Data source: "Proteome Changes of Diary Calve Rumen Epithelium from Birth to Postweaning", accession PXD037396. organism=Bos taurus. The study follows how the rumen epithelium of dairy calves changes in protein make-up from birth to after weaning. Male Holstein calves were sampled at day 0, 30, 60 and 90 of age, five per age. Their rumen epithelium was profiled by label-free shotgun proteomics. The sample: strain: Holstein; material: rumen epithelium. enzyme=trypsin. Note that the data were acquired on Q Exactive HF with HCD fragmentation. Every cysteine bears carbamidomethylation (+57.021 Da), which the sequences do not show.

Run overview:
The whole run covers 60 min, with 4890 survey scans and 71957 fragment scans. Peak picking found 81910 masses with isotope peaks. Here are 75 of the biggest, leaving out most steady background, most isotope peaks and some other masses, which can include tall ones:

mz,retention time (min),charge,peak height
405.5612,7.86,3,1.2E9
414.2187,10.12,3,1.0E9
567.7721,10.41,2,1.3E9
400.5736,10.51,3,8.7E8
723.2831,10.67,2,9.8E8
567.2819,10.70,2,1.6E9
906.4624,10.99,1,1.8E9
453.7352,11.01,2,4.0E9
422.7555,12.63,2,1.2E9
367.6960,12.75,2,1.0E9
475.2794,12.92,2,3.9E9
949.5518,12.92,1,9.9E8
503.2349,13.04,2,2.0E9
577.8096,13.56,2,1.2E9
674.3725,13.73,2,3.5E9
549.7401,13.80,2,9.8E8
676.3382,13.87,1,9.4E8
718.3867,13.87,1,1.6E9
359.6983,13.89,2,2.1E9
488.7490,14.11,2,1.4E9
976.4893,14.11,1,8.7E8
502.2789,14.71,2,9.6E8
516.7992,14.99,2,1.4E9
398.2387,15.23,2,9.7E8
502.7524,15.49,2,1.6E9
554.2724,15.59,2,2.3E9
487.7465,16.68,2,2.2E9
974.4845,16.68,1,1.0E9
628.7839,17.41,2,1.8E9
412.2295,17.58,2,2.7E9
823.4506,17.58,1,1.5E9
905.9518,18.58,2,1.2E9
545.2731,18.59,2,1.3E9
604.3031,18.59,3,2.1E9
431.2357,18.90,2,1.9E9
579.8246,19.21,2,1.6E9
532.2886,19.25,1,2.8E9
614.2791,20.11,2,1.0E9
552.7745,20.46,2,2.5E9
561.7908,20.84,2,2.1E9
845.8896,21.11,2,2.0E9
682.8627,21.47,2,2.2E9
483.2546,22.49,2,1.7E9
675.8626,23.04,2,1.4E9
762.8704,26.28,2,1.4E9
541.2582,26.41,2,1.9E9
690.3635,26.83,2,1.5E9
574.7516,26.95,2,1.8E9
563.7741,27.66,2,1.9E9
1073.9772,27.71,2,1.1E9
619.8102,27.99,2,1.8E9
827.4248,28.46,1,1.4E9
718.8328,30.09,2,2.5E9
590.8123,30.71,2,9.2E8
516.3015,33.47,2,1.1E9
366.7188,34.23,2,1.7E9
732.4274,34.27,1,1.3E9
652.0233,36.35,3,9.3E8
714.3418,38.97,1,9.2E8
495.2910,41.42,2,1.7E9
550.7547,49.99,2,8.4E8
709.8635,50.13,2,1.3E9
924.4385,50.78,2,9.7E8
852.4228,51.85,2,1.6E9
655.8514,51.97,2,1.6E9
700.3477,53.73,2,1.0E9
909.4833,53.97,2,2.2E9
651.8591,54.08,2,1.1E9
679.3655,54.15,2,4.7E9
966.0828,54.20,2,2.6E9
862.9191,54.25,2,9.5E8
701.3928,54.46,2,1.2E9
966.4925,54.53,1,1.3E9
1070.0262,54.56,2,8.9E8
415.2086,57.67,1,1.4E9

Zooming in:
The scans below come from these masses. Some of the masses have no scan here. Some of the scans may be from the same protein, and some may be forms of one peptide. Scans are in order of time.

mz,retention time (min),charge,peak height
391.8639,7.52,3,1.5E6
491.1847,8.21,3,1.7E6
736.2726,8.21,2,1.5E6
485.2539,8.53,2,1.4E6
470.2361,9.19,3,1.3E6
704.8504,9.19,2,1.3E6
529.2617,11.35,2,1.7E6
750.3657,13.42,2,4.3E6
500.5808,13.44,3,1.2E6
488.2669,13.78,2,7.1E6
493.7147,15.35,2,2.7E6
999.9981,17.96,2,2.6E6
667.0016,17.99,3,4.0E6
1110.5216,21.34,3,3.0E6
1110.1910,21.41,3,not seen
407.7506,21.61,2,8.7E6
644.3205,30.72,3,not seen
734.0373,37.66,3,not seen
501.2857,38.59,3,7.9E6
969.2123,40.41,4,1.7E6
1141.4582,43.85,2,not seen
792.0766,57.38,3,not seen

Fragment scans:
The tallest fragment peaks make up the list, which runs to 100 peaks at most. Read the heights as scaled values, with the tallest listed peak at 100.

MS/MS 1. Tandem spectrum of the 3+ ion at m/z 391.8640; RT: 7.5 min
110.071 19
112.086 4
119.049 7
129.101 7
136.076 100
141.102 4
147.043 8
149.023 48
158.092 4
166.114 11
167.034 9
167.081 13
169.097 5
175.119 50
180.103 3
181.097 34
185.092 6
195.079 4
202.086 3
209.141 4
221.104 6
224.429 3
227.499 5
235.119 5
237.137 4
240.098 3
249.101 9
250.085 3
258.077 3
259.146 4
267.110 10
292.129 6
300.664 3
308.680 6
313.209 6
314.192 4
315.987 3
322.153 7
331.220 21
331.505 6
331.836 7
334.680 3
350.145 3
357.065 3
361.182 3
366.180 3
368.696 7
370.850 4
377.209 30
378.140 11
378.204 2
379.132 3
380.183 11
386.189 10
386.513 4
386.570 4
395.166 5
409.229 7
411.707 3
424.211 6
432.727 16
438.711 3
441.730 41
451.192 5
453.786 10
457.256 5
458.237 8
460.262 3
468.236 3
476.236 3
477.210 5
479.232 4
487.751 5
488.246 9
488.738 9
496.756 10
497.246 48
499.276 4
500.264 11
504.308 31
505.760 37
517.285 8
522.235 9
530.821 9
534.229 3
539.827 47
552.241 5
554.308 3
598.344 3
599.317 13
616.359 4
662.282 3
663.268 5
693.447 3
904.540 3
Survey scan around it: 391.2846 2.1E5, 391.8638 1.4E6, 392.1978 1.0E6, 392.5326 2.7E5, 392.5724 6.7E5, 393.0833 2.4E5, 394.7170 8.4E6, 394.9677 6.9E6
Interpreted peaks: y1 +R (175.119), y2 +R (331.220), y2^2 (166.114), y4 +AD (517.285), y4^2 (259.146), y5^2 +V (308.680), y6^2 +H (377.209), y7^2 +E (441.730), y8^2 +Q (505.760), b2 +YQ (292.129), y1-NH3 (158.092), y2-H2O (313.209), y2-NH3 (314.192), y4-H2O (499.276), y5-H2O (598.344), y6-NH3^2 (368.696), y7-H2O^2 (432.727), y8-H2O^2 (496.756), y8-NH3^2 (497.246), p-NH3^3 (386.189), EH-H2O internal (249.101), EH internal (267.110), EHV internal (366.180), QEH internal (395.166), Imm-H (110.071), Imm-R-NH3 (112.086), Imm-Y (136.076)
Best match: YQEHVADRR 0.99

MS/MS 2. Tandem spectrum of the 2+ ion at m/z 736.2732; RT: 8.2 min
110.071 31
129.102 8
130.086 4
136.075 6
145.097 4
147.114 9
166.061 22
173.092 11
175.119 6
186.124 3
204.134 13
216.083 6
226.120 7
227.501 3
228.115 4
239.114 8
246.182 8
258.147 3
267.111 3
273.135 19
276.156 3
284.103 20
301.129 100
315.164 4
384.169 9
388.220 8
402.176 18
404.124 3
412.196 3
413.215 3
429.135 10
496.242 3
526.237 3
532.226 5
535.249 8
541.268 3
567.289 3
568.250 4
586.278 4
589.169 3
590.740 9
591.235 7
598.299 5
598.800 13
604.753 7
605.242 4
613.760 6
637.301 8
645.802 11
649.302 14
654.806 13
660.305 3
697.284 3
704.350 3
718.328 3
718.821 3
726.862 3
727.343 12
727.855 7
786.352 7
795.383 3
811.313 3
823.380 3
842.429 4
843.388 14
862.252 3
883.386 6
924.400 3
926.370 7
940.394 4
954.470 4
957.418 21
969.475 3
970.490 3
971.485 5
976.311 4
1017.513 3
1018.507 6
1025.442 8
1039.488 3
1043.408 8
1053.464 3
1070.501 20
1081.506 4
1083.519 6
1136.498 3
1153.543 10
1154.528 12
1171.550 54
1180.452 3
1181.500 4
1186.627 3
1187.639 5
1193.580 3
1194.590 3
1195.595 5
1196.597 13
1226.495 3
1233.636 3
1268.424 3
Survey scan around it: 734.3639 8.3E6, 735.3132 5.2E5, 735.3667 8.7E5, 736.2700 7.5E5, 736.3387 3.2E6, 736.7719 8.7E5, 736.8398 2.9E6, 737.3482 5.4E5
Interpreted peaks: y1 +K (147.114), y2 +G (204.134), y4 +YE (496.242), y8 (883.386), y9 +C (1043.408), y10 +H (1180.452), y10^2 (590.740), b3 +CMH (429.135), b4 +C (589.169), b7 +SGE (862.252), b8 +N (976.311), b10 +YE (1268.424), y1-H2O (129.102), y1-NH3 (130.086), y2-H2O (186.124), y3-H2O (315.164), Imm-H (110.071), Imm-Y (136.075)
Best match: CMHCSGENYEGK 0.90

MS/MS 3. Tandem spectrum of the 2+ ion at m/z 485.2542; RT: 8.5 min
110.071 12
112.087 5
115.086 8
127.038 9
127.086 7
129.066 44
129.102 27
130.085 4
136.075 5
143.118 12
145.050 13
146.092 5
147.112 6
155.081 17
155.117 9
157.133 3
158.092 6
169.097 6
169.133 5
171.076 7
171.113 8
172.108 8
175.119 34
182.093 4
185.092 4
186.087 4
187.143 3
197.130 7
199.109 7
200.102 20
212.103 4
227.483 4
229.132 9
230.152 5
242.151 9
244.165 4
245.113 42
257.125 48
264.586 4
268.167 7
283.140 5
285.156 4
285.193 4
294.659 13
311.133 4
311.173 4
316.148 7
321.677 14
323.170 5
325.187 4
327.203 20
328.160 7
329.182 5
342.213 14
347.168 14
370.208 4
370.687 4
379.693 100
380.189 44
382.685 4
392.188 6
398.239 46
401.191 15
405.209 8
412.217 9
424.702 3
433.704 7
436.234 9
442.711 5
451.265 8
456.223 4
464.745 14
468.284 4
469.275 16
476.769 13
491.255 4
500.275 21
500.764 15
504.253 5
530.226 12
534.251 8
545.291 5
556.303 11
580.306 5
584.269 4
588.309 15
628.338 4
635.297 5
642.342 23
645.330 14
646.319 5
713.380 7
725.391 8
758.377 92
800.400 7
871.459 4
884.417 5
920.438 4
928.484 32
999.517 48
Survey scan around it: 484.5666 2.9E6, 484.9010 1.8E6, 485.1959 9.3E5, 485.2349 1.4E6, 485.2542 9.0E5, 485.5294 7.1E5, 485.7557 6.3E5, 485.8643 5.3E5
Interpreted peaks: y2 +PE (245.113), y3 +A (316.148), y5 +TK (545.291), y6 +P (642.342), y6^2 (321.677), y7 +A (713.380), b2 +GA (129.066), b3 +Q (257.125), b4 +A (328.160), b8 (725.391), y8-H2O^2 (412.217), b4-NH3 (311.133), a3 (229.132)
Best match: GAQAPTKAPE 0.99

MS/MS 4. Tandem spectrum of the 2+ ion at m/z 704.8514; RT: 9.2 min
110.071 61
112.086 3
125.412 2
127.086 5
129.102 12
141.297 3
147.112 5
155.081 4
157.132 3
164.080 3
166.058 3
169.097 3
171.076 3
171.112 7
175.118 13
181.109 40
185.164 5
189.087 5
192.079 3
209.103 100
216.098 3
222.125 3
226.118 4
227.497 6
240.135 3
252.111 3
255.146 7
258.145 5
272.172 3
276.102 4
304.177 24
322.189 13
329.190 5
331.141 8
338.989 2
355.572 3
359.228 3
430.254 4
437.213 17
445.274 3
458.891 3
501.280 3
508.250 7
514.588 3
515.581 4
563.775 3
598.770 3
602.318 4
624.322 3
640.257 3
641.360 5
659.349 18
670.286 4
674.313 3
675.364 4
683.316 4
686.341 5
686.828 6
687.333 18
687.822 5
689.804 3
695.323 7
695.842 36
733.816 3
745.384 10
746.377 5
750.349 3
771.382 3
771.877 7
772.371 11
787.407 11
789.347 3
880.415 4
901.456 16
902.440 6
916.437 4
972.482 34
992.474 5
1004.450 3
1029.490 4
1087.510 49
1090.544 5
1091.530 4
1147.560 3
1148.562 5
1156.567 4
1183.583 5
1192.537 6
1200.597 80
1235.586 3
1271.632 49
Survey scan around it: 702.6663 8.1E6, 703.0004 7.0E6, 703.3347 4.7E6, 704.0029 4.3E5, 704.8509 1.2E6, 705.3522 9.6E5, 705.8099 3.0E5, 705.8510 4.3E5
Interpreted peaks: y1 +R (175.118), y2 +P (272.172), y3 +G (329.190), y5 +AT (501.280), y6 +T (602.318), y7 +G (659.349), y8 +Q (787.407), y9 +N (901.456), y10 +A (972.482), y11 +D (1087.510), y12 +L (1200.597), y13 +A (1271.632), b2 +HA (209.103), b3 +L (322.189), b4 +D (437.213), b5 +A (508.250), b7 +NQ (750.349), y2-NH3 (255.146), y12-NH3 (1183.583), b3-H2O (304.177), a2 (181.109), p-H2O^2 (695.842), GP-CO internal (127.086), GP internal (155.081), Imm-H (110.071), Imm-R-NH3 (112.086)
Best match: HALDANQGTATGPR 0.99

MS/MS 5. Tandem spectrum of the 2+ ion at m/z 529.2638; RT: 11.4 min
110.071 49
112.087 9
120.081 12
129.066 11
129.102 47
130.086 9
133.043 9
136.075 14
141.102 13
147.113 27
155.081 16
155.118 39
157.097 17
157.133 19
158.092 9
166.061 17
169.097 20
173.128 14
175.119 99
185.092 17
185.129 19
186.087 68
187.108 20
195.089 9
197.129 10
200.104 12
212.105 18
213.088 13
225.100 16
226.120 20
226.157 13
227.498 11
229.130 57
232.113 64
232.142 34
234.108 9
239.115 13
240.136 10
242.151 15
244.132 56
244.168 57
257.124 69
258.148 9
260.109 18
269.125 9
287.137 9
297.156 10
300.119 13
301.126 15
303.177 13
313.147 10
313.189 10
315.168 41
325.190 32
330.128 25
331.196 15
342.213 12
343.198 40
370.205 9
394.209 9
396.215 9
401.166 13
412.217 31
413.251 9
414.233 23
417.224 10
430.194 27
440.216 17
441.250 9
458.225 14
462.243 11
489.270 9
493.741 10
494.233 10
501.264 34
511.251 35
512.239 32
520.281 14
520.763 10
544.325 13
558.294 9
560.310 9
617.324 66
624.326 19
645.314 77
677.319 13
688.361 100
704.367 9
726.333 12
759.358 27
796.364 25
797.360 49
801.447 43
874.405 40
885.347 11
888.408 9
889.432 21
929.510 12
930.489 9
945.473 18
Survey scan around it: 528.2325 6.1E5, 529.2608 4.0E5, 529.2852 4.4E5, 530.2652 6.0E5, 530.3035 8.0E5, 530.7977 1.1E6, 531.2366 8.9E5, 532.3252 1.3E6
Interpreted peaks: y1 +R (175.119), y5 (617.324), b2 +QP (226.120), b3 +S (313.147), b5 +QA (512.239), y1-NH3 (158.092), b5-H2O (494.233), p-NH3^2 (520.763), Imm-R-NH3 (112.087)
Best match: QPSQAEELR 0.40

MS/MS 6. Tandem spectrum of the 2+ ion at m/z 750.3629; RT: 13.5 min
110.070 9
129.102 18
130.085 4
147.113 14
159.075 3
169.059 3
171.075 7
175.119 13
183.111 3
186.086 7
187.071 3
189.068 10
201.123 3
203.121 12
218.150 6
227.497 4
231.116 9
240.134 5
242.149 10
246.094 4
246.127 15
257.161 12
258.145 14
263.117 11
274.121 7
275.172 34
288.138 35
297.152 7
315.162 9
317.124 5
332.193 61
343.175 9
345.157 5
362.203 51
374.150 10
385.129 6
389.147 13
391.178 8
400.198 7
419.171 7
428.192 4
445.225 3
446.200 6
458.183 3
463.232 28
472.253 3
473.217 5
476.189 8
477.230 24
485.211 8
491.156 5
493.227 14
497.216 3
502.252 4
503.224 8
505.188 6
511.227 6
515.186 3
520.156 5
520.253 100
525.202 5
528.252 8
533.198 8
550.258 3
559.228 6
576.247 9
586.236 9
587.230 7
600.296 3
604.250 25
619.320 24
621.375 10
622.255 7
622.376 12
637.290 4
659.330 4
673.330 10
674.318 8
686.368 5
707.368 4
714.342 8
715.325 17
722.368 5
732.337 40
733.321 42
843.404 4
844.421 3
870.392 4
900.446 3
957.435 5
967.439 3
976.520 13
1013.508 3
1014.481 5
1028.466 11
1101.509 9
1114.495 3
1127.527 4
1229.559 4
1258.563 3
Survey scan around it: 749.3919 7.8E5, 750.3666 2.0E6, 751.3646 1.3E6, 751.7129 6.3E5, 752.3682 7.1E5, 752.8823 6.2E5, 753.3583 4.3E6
Interpreted peaks: y1 +R (175.119), y7 (870.392), y8 +S (957.435), y9 +A (1028.466), y10 +V (1127.527), y11 +M (1258.563), b3 +AAV (242.149), b5 +MV (472.253), y2-NH3 (257.161), y6-H2O (715.325), b10-NH3^2 (497.216), Imm-H (110.070)
Best match: AAVMVASHNEDTVR 0.90

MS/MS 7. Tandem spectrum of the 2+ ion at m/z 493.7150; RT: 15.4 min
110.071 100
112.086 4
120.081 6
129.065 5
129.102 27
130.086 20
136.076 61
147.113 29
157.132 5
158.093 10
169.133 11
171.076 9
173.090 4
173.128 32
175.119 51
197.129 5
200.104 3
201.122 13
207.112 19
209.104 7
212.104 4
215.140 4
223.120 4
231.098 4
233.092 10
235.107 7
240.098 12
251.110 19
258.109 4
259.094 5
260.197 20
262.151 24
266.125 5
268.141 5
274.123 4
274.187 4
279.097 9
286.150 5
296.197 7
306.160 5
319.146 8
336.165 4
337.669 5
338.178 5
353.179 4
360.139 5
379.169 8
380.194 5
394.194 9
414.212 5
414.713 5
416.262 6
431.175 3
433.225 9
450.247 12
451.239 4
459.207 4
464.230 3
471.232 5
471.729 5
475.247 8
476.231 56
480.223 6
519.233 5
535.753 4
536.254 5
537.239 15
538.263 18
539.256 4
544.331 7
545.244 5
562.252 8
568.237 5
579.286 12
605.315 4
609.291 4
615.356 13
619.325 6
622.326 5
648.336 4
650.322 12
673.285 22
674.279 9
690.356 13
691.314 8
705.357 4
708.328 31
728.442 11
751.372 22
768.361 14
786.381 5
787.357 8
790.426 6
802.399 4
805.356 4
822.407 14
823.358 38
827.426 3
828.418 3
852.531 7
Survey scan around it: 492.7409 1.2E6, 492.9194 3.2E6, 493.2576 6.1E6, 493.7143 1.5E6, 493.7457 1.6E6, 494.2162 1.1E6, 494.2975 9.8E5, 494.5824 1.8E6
Interpreted peaks: y1 +R (175.119), y3 +FQ (450.247), y4 +E (579.286), y5 +E (708.328), y6 +D (823.358), b2 +YD (279.097), y1-NH3 (158.093), y2-NH3 (286.150), y6-H2O (805.356), Imm-R-NH3 (112.086), Imm-F (120.081), Imm-Y (136.076)
Best match: YDEEFQR 0.99

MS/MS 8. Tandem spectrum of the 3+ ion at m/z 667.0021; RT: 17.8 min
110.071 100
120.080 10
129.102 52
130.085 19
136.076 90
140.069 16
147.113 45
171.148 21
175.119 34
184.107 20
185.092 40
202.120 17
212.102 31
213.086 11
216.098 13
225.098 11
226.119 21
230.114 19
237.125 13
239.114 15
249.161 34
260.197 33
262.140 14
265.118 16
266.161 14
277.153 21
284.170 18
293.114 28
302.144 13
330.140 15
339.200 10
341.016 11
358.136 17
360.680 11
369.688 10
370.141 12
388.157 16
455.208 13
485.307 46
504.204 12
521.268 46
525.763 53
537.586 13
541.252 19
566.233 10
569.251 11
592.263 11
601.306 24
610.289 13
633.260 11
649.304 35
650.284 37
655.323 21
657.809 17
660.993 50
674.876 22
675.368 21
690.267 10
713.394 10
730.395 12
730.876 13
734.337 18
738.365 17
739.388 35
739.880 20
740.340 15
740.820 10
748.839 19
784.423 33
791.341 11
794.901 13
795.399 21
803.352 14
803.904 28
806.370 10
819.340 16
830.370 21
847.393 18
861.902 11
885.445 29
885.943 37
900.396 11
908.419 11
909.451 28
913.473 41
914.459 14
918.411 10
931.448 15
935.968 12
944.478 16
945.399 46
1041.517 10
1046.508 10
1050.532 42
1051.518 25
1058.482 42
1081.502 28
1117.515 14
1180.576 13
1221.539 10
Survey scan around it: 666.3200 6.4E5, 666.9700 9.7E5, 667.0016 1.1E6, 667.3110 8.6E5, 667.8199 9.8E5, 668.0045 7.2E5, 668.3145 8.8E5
Interpreted peaks: y1 +K (147.113), y2 +L (260.197), y4 +PQ (485.307), y6 +NN (713.394), y7 +A (784.423), y8 +E (913.473), y9 +H (1050.532), y9^2 (525.763), y12^2 +GLK (674.876), y13^2 +E (739.388), y14^2 +E (803.904), y15^2 +Y (885.445), y16^2 +T (935.968), b2 +QT (230.114), b14^2 (806.370), y1-H2O (129.102), y1-NH3 (130.085), y13-H2O^2 (730.395), y13-NH3^2 (730.876), y14-H2O^2 (794.901), y14-NH3^2 (795.399), b2-H2O (212.102), b2-NH3 (213.086), b4-H2O (504.204), b5-H2O (633.260), b6-H2O (690.267), b7-H2O (803.352), b8-H2O (931.448), b13-H2O^2 (748.839), b15-NH3^2 (861.902), a2 (202.120), p-H2O^3 (660.993), PQ internal (226.119), TY-CO internal (237.125), TY internal (265.118), KH internal (266.161), YE internal (293.114), PQL internal (339.200), Imm-H (110.071), Imm-Y (136.076), y15^2+i (885.943)
Best match: QTYEEGLKHEANNPQLK 0.99

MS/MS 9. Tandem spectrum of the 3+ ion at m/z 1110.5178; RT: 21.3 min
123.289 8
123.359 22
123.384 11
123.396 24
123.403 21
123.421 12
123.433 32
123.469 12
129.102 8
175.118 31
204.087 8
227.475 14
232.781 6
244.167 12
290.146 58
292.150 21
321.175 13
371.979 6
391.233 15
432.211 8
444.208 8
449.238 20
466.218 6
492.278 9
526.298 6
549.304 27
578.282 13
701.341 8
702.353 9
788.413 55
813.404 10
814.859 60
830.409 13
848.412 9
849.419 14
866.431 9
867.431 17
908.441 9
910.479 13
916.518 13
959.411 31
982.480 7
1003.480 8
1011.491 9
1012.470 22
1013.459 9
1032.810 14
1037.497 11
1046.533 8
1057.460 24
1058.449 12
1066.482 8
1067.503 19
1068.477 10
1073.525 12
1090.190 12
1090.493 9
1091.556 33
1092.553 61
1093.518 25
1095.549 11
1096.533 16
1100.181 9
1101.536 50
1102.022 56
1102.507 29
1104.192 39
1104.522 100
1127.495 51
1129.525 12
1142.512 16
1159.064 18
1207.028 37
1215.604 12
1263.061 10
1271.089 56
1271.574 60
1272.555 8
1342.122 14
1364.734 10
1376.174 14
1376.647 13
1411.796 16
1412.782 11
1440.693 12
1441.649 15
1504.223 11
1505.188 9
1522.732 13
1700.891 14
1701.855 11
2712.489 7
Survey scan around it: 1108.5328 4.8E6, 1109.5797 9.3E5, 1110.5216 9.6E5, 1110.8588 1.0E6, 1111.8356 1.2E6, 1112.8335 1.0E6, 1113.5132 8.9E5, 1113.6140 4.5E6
Interpreted peaks: y3 +SSK (321.175), y4 +Q (449.238), y5 +E (578.282), y7 +PI (788.413), y8 +K (916.518), y13 (1411.796), y16^2 +DCE (908.441), y19^2 +ERT (1101.536), y20^2 +D (1159.064), b9 (1012.470), b10 +D (1127.495), b14^2 (814.859), b16^2 +CE (959.411), b18^2 +PV (1057.460), b20^2 +GL (1142.512), b21^2 +E (1207.028), b22^2 +K (1271.089), b24^2 +PI (1376.174), b25^2 +E (1440.693), y1-H2O (129.102), y4-NH3 (432.211), y19-H2O^2 (1092.553), p-H2O^3 (1104.192), p-NH3^3 (1104.522)
Best match: REPVEQTGDDERTDCEPVGLEKPIEQSSK selected as M+1 0.80

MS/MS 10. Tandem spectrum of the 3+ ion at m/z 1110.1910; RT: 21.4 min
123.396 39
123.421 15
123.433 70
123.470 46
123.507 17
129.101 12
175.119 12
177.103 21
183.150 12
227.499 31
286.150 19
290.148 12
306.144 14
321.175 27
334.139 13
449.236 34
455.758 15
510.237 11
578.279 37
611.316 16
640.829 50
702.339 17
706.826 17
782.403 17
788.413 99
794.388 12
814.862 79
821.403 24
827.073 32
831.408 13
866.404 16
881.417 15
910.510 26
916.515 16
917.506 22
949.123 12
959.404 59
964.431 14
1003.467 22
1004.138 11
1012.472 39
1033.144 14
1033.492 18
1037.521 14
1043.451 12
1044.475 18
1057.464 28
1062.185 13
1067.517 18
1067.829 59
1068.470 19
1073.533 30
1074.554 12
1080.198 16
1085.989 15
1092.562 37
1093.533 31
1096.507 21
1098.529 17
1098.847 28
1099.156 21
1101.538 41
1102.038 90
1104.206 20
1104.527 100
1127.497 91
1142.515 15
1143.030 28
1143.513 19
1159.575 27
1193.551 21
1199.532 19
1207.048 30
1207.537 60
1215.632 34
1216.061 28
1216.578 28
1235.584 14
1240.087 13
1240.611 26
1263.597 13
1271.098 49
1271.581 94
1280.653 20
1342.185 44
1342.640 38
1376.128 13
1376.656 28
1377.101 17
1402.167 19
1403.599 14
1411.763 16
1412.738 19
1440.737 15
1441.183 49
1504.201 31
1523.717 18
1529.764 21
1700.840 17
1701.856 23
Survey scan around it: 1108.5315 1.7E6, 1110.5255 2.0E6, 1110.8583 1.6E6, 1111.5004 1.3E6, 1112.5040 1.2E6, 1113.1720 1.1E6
Interpreted peaks: y3 +SSK (321.175), y4 +Q (449.236), y5 +E (578.279), y7 +PI (788.413), y8 +K (916.515), y13 (1411.763), y15 +CE (1700.840), y19^2 (1101.538), y21^2 +DD (1216.578), b2 +RE (286.150), b5 +PVE (611.316), b9 (1012.472), b10 +D (1127.497), b12^2 +ER (706.826), b14^2 +TD (814.862), b16^2 +CE (959.404), b18^2 +PV (1057.464), b19^2 +G (1085.989), b20^2 +L (1142.515), b21^2 +E (1207.048), b22^2 +K (1271.098), b24^2 +PI (1376.128), y1-H2O (129.101), y21-H2O^2 (1207.537), p-H2O^3 (1104.206), p-NH3^3 (1104.527), y19^2+i (1102.038), y15+i (1701.856)
Best match: REPVEQTGDDERTDCEPVGLEKPIEQSSK 0.99

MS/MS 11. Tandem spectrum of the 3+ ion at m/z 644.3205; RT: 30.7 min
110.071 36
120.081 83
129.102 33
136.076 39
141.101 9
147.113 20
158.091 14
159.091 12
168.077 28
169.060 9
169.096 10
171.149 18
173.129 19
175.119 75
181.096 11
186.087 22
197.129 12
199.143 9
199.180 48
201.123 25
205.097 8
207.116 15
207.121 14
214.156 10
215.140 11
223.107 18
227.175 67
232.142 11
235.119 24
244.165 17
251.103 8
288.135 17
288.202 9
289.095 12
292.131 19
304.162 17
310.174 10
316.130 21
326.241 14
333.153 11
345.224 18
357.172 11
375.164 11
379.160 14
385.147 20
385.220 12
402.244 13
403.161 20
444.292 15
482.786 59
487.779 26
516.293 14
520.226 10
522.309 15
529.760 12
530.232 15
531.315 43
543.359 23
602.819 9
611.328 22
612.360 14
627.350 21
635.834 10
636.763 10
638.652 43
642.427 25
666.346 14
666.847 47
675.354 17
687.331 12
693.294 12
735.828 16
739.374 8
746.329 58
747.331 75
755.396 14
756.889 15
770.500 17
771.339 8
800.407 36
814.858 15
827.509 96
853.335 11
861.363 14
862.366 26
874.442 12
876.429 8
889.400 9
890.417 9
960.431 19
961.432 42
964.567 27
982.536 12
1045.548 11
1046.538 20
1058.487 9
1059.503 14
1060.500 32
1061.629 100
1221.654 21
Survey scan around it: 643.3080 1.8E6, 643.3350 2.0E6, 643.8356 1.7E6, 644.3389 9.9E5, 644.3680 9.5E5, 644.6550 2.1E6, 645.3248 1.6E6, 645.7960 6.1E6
Interpreted peaks: none
Best match: no reliable match

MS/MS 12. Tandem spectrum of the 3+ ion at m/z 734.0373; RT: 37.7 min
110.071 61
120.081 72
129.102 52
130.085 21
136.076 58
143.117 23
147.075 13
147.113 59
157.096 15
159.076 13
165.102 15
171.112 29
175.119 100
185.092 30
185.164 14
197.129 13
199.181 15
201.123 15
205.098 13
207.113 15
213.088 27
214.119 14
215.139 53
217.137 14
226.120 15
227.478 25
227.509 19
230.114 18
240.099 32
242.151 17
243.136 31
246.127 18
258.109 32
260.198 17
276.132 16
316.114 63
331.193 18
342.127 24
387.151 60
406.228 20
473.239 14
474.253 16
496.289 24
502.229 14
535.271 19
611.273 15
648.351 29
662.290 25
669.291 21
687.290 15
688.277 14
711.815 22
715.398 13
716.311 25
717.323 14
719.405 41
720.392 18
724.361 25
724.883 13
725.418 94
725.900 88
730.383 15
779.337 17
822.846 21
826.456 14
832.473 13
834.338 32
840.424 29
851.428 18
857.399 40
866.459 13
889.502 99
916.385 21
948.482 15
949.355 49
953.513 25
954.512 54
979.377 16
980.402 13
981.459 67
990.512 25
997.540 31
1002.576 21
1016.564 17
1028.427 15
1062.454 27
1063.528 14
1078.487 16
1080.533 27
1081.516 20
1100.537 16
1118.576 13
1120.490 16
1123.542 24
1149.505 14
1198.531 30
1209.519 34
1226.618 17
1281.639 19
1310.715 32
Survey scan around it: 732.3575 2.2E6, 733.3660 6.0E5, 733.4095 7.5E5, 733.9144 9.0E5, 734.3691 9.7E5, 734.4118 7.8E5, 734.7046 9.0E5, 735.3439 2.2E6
Interpreted peaks: y1 +K (147.113), y4 +ATS (406.228), y5 +E (535.271), y6 +L (648.351), y7 +A (719.405), y8 +I (832.473), y9 +G (889.502), y10 +I (1002.576), b2 +AV (171.112), b8 (857.399), b11 +PDE (1198.531), y1-H2O (129.102), y1-NH3 (130.085), b7-H2O (724.361), a2 (143.117)
Best match: AVKEEGQDPDEIGIALEATSK 0.99

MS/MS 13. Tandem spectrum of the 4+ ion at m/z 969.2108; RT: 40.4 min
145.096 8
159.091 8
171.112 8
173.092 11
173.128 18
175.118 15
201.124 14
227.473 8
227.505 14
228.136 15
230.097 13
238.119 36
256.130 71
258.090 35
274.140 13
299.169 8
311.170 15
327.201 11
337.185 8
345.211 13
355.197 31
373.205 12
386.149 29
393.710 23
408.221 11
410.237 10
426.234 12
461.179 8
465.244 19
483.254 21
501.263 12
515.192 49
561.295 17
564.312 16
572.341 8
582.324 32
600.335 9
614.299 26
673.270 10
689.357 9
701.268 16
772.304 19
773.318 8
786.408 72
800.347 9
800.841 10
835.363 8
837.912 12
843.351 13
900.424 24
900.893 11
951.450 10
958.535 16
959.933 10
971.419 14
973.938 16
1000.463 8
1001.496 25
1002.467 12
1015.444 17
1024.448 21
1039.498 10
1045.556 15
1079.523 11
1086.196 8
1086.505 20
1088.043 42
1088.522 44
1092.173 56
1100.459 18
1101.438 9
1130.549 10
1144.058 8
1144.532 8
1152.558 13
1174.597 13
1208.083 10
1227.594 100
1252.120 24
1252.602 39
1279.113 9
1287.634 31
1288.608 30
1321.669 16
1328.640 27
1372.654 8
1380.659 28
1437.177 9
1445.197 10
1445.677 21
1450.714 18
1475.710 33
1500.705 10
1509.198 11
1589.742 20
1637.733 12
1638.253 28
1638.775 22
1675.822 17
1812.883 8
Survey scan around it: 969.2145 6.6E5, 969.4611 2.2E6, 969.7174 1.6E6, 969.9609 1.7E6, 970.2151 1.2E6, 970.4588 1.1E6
Interpreted peaks: y1 +R (175.118), y5 (561.295), y6 +Q (689.357), y7 +P (786.408), y7^2 (393.710), y9 +TN (1001.496), y10 +E (1130.549), y11 +P (1227.594), y11^2 (614.299), y12 +T (1328.640), y13 +F (1475.710), y15 +SI (1675.822), y16 +H (1812.883), y18^2 +HQ (1039.498), y19^2 +P (1088.043), y20^2 +E (1152.558), y22^2 +AQ (1252.120), y23^2 +A (1287.634), y24^2 +W (1380.659), y25^2 +E (1445.197), y26^2 +Q (1509.198), y28^2 +PC (1637.733), y28^3 (1092.173), y34^4 (951.450), b2 +AT (173.092), b3 +T (274.140), b4 +V (373.205), b6 +AG (501.263), b7 +V (600.335), b25^2 (1372.654), b26^2 +E (1437.177), y19-NH3^2 (1079.523), y20-NH3^2 (1144.058), y21-NH3^2 (1208.083), y23-NH3^2 (1279.113), y26-NH3^2 (1500.705), b3-H2O (256.130), b4-H2O (355.197), b5-H2O (426.234), b6-H2O (483.254), b7-H2O (582.324), a2 (145.096), a4 (345.211), a7 (572.341), VA internal (171.112), TV-CO internal (173.128), TV internal (201.124), VAG internal (228.136), PC-CO internal (230.097), PC internal (258.090), VAGV internal (327.201), PCQ internal (386.149), PCQE internal (515.192), PCQEW internal (701.268), PCQEWA internal (772.304), Imm-W (159.091)
Best match: ATTVAGVPCQEWAAQEPHQHSIFTPETNPQSGLER 0.99

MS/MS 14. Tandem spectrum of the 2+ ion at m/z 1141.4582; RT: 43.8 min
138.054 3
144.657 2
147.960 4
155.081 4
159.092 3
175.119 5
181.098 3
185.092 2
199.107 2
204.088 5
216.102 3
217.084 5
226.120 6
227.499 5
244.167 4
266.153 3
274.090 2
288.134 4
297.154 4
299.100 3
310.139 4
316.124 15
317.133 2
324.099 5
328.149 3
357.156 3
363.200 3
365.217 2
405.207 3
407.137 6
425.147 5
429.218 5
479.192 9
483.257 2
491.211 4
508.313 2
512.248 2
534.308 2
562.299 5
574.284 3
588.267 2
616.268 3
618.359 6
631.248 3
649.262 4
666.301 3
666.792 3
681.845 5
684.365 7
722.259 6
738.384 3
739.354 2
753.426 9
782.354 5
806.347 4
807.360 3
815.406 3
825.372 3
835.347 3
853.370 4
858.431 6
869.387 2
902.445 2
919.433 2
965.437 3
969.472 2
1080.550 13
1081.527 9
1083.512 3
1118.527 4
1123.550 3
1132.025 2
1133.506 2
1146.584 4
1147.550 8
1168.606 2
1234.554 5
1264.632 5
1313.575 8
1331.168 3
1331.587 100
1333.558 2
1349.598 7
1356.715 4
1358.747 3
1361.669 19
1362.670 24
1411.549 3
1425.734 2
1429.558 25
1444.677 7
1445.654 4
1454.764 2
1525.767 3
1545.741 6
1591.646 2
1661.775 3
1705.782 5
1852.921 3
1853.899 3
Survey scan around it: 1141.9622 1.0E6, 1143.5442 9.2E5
Interpreted peaks: y1 +R (175.119), y3 +TE (405.207), y6 +PLS(+79.97) (782.354), y7 +S (869.387), y12 (1429.558), b2 +WE (316.124), b3 +Y (479.192), b6 +CTI (853.370), y6-H3PO4 (684.365), y8-H3PO4 (858.431), y11-H3PO4 (1234.554), y12-H3PO4 (1331.587), y12-H2O (1411.549), y12-H3PO4^2 (666.301), y13-H3PO4 (1444.677), y14-H3PO4 (1545.741), y15-H3PO4 (1705.782), b5-H2O (722.259), b6-H2O (835.347), a2 (288.134), PS internal (185.092), YC internal (324.099), YCT-H2O internal (407.137), YCT internal (425.147), Imm-W (159.092)
Best match: WEYCTIPSCESSPLS(+79.97)TER 0.90

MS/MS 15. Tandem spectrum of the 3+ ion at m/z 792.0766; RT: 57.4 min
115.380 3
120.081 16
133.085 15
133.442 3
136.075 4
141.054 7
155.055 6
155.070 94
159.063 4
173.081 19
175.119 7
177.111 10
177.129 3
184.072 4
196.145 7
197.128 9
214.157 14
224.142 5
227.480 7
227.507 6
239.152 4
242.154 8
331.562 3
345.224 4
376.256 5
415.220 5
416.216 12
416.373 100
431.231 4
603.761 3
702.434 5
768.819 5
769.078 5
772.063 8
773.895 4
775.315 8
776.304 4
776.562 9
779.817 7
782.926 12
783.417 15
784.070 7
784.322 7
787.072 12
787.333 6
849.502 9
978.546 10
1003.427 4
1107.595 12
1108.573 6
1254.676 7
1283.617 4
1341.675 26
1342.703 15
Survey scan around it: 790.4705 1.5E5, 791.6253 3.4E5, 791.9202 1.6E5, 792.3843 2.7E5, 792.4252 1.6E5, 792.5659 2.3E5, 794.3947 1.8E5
Interpreted peaks: none
Best match: no peptide assigned

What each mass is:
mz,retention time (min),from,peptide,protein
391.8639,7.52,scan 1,YQEHVADRR,SAFB2
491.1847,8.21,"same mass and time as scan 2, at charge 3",CMHCSGENYEGK,PLG
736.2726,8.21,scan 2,CMHCSGENYEGK,PLG
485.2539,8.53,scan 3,GAQAPTKAPE,RPL29
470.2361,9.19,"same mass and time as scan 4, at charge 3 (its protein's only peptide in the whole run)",HALDANQGTATGPR,PDHX (rests on one peptide)
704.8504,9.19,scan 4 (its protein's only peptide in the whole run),HALDANQGTATGPR,PDHX (rests on one peptide)
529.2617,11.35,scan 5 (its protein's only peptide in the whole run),QPSQAEELR (only a guess),"KLHL33, if the peptide is right (rests on one peptide)"
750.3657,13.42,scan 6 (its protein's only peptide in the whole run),AAVMVASHNEDTVR,PRODH (rests on one peptide)
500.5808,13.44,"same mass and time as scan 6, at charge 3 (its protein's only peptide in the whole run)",AAVMVASHNEDTVR,PRODH (rests on one peptide)
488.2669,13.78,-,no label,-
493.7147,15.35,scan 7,YDEEFQR,CSE1L
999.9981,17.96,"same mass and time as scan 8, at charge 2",QTYEEGLKHEANNPQLK,STIP1
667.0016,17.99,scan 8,QTYEEGLKHEANNPQLK,STIP1
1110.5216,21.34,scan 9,REPVEQTGDDERTDCEPVGLEKPIEQSSK selected as M+1 (uncertain),"SAFB2, if the peptide is right"
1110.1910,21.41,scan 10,REPVEQTGDDERTDCEPVGLEKPIEQSSK,SAFB2
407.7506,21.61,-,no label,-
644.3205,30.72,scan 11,no label,-
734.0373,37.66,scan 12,AVKEEGQDPDEIGIALEATSK,SAFB2
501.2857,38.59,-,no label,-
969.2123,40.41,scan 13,ATTVAGVPCQEWAAQEPHQHSIFTPETNPQSGLER,PLG
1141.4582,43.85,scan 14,WEYCTIPSCESSPLS(+79.97)TER,PLG
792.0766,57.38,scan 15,no label,-

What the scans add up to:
- Scans 1, 10 and 12: 3 peptides of Scaffold attachment factor B2 (SAFB2, A0AAA9S1Z4). These scans cover residues 167-187, 397-425 and 880-888 of its 1076 residues. Scan 9 may belong here too.
- Scans 2, 13 and 14: 3 peptides of Plasminogen (PLG, P06868). These scans cover residues 192-203, 351-368 and 498-532 of its 812 residues.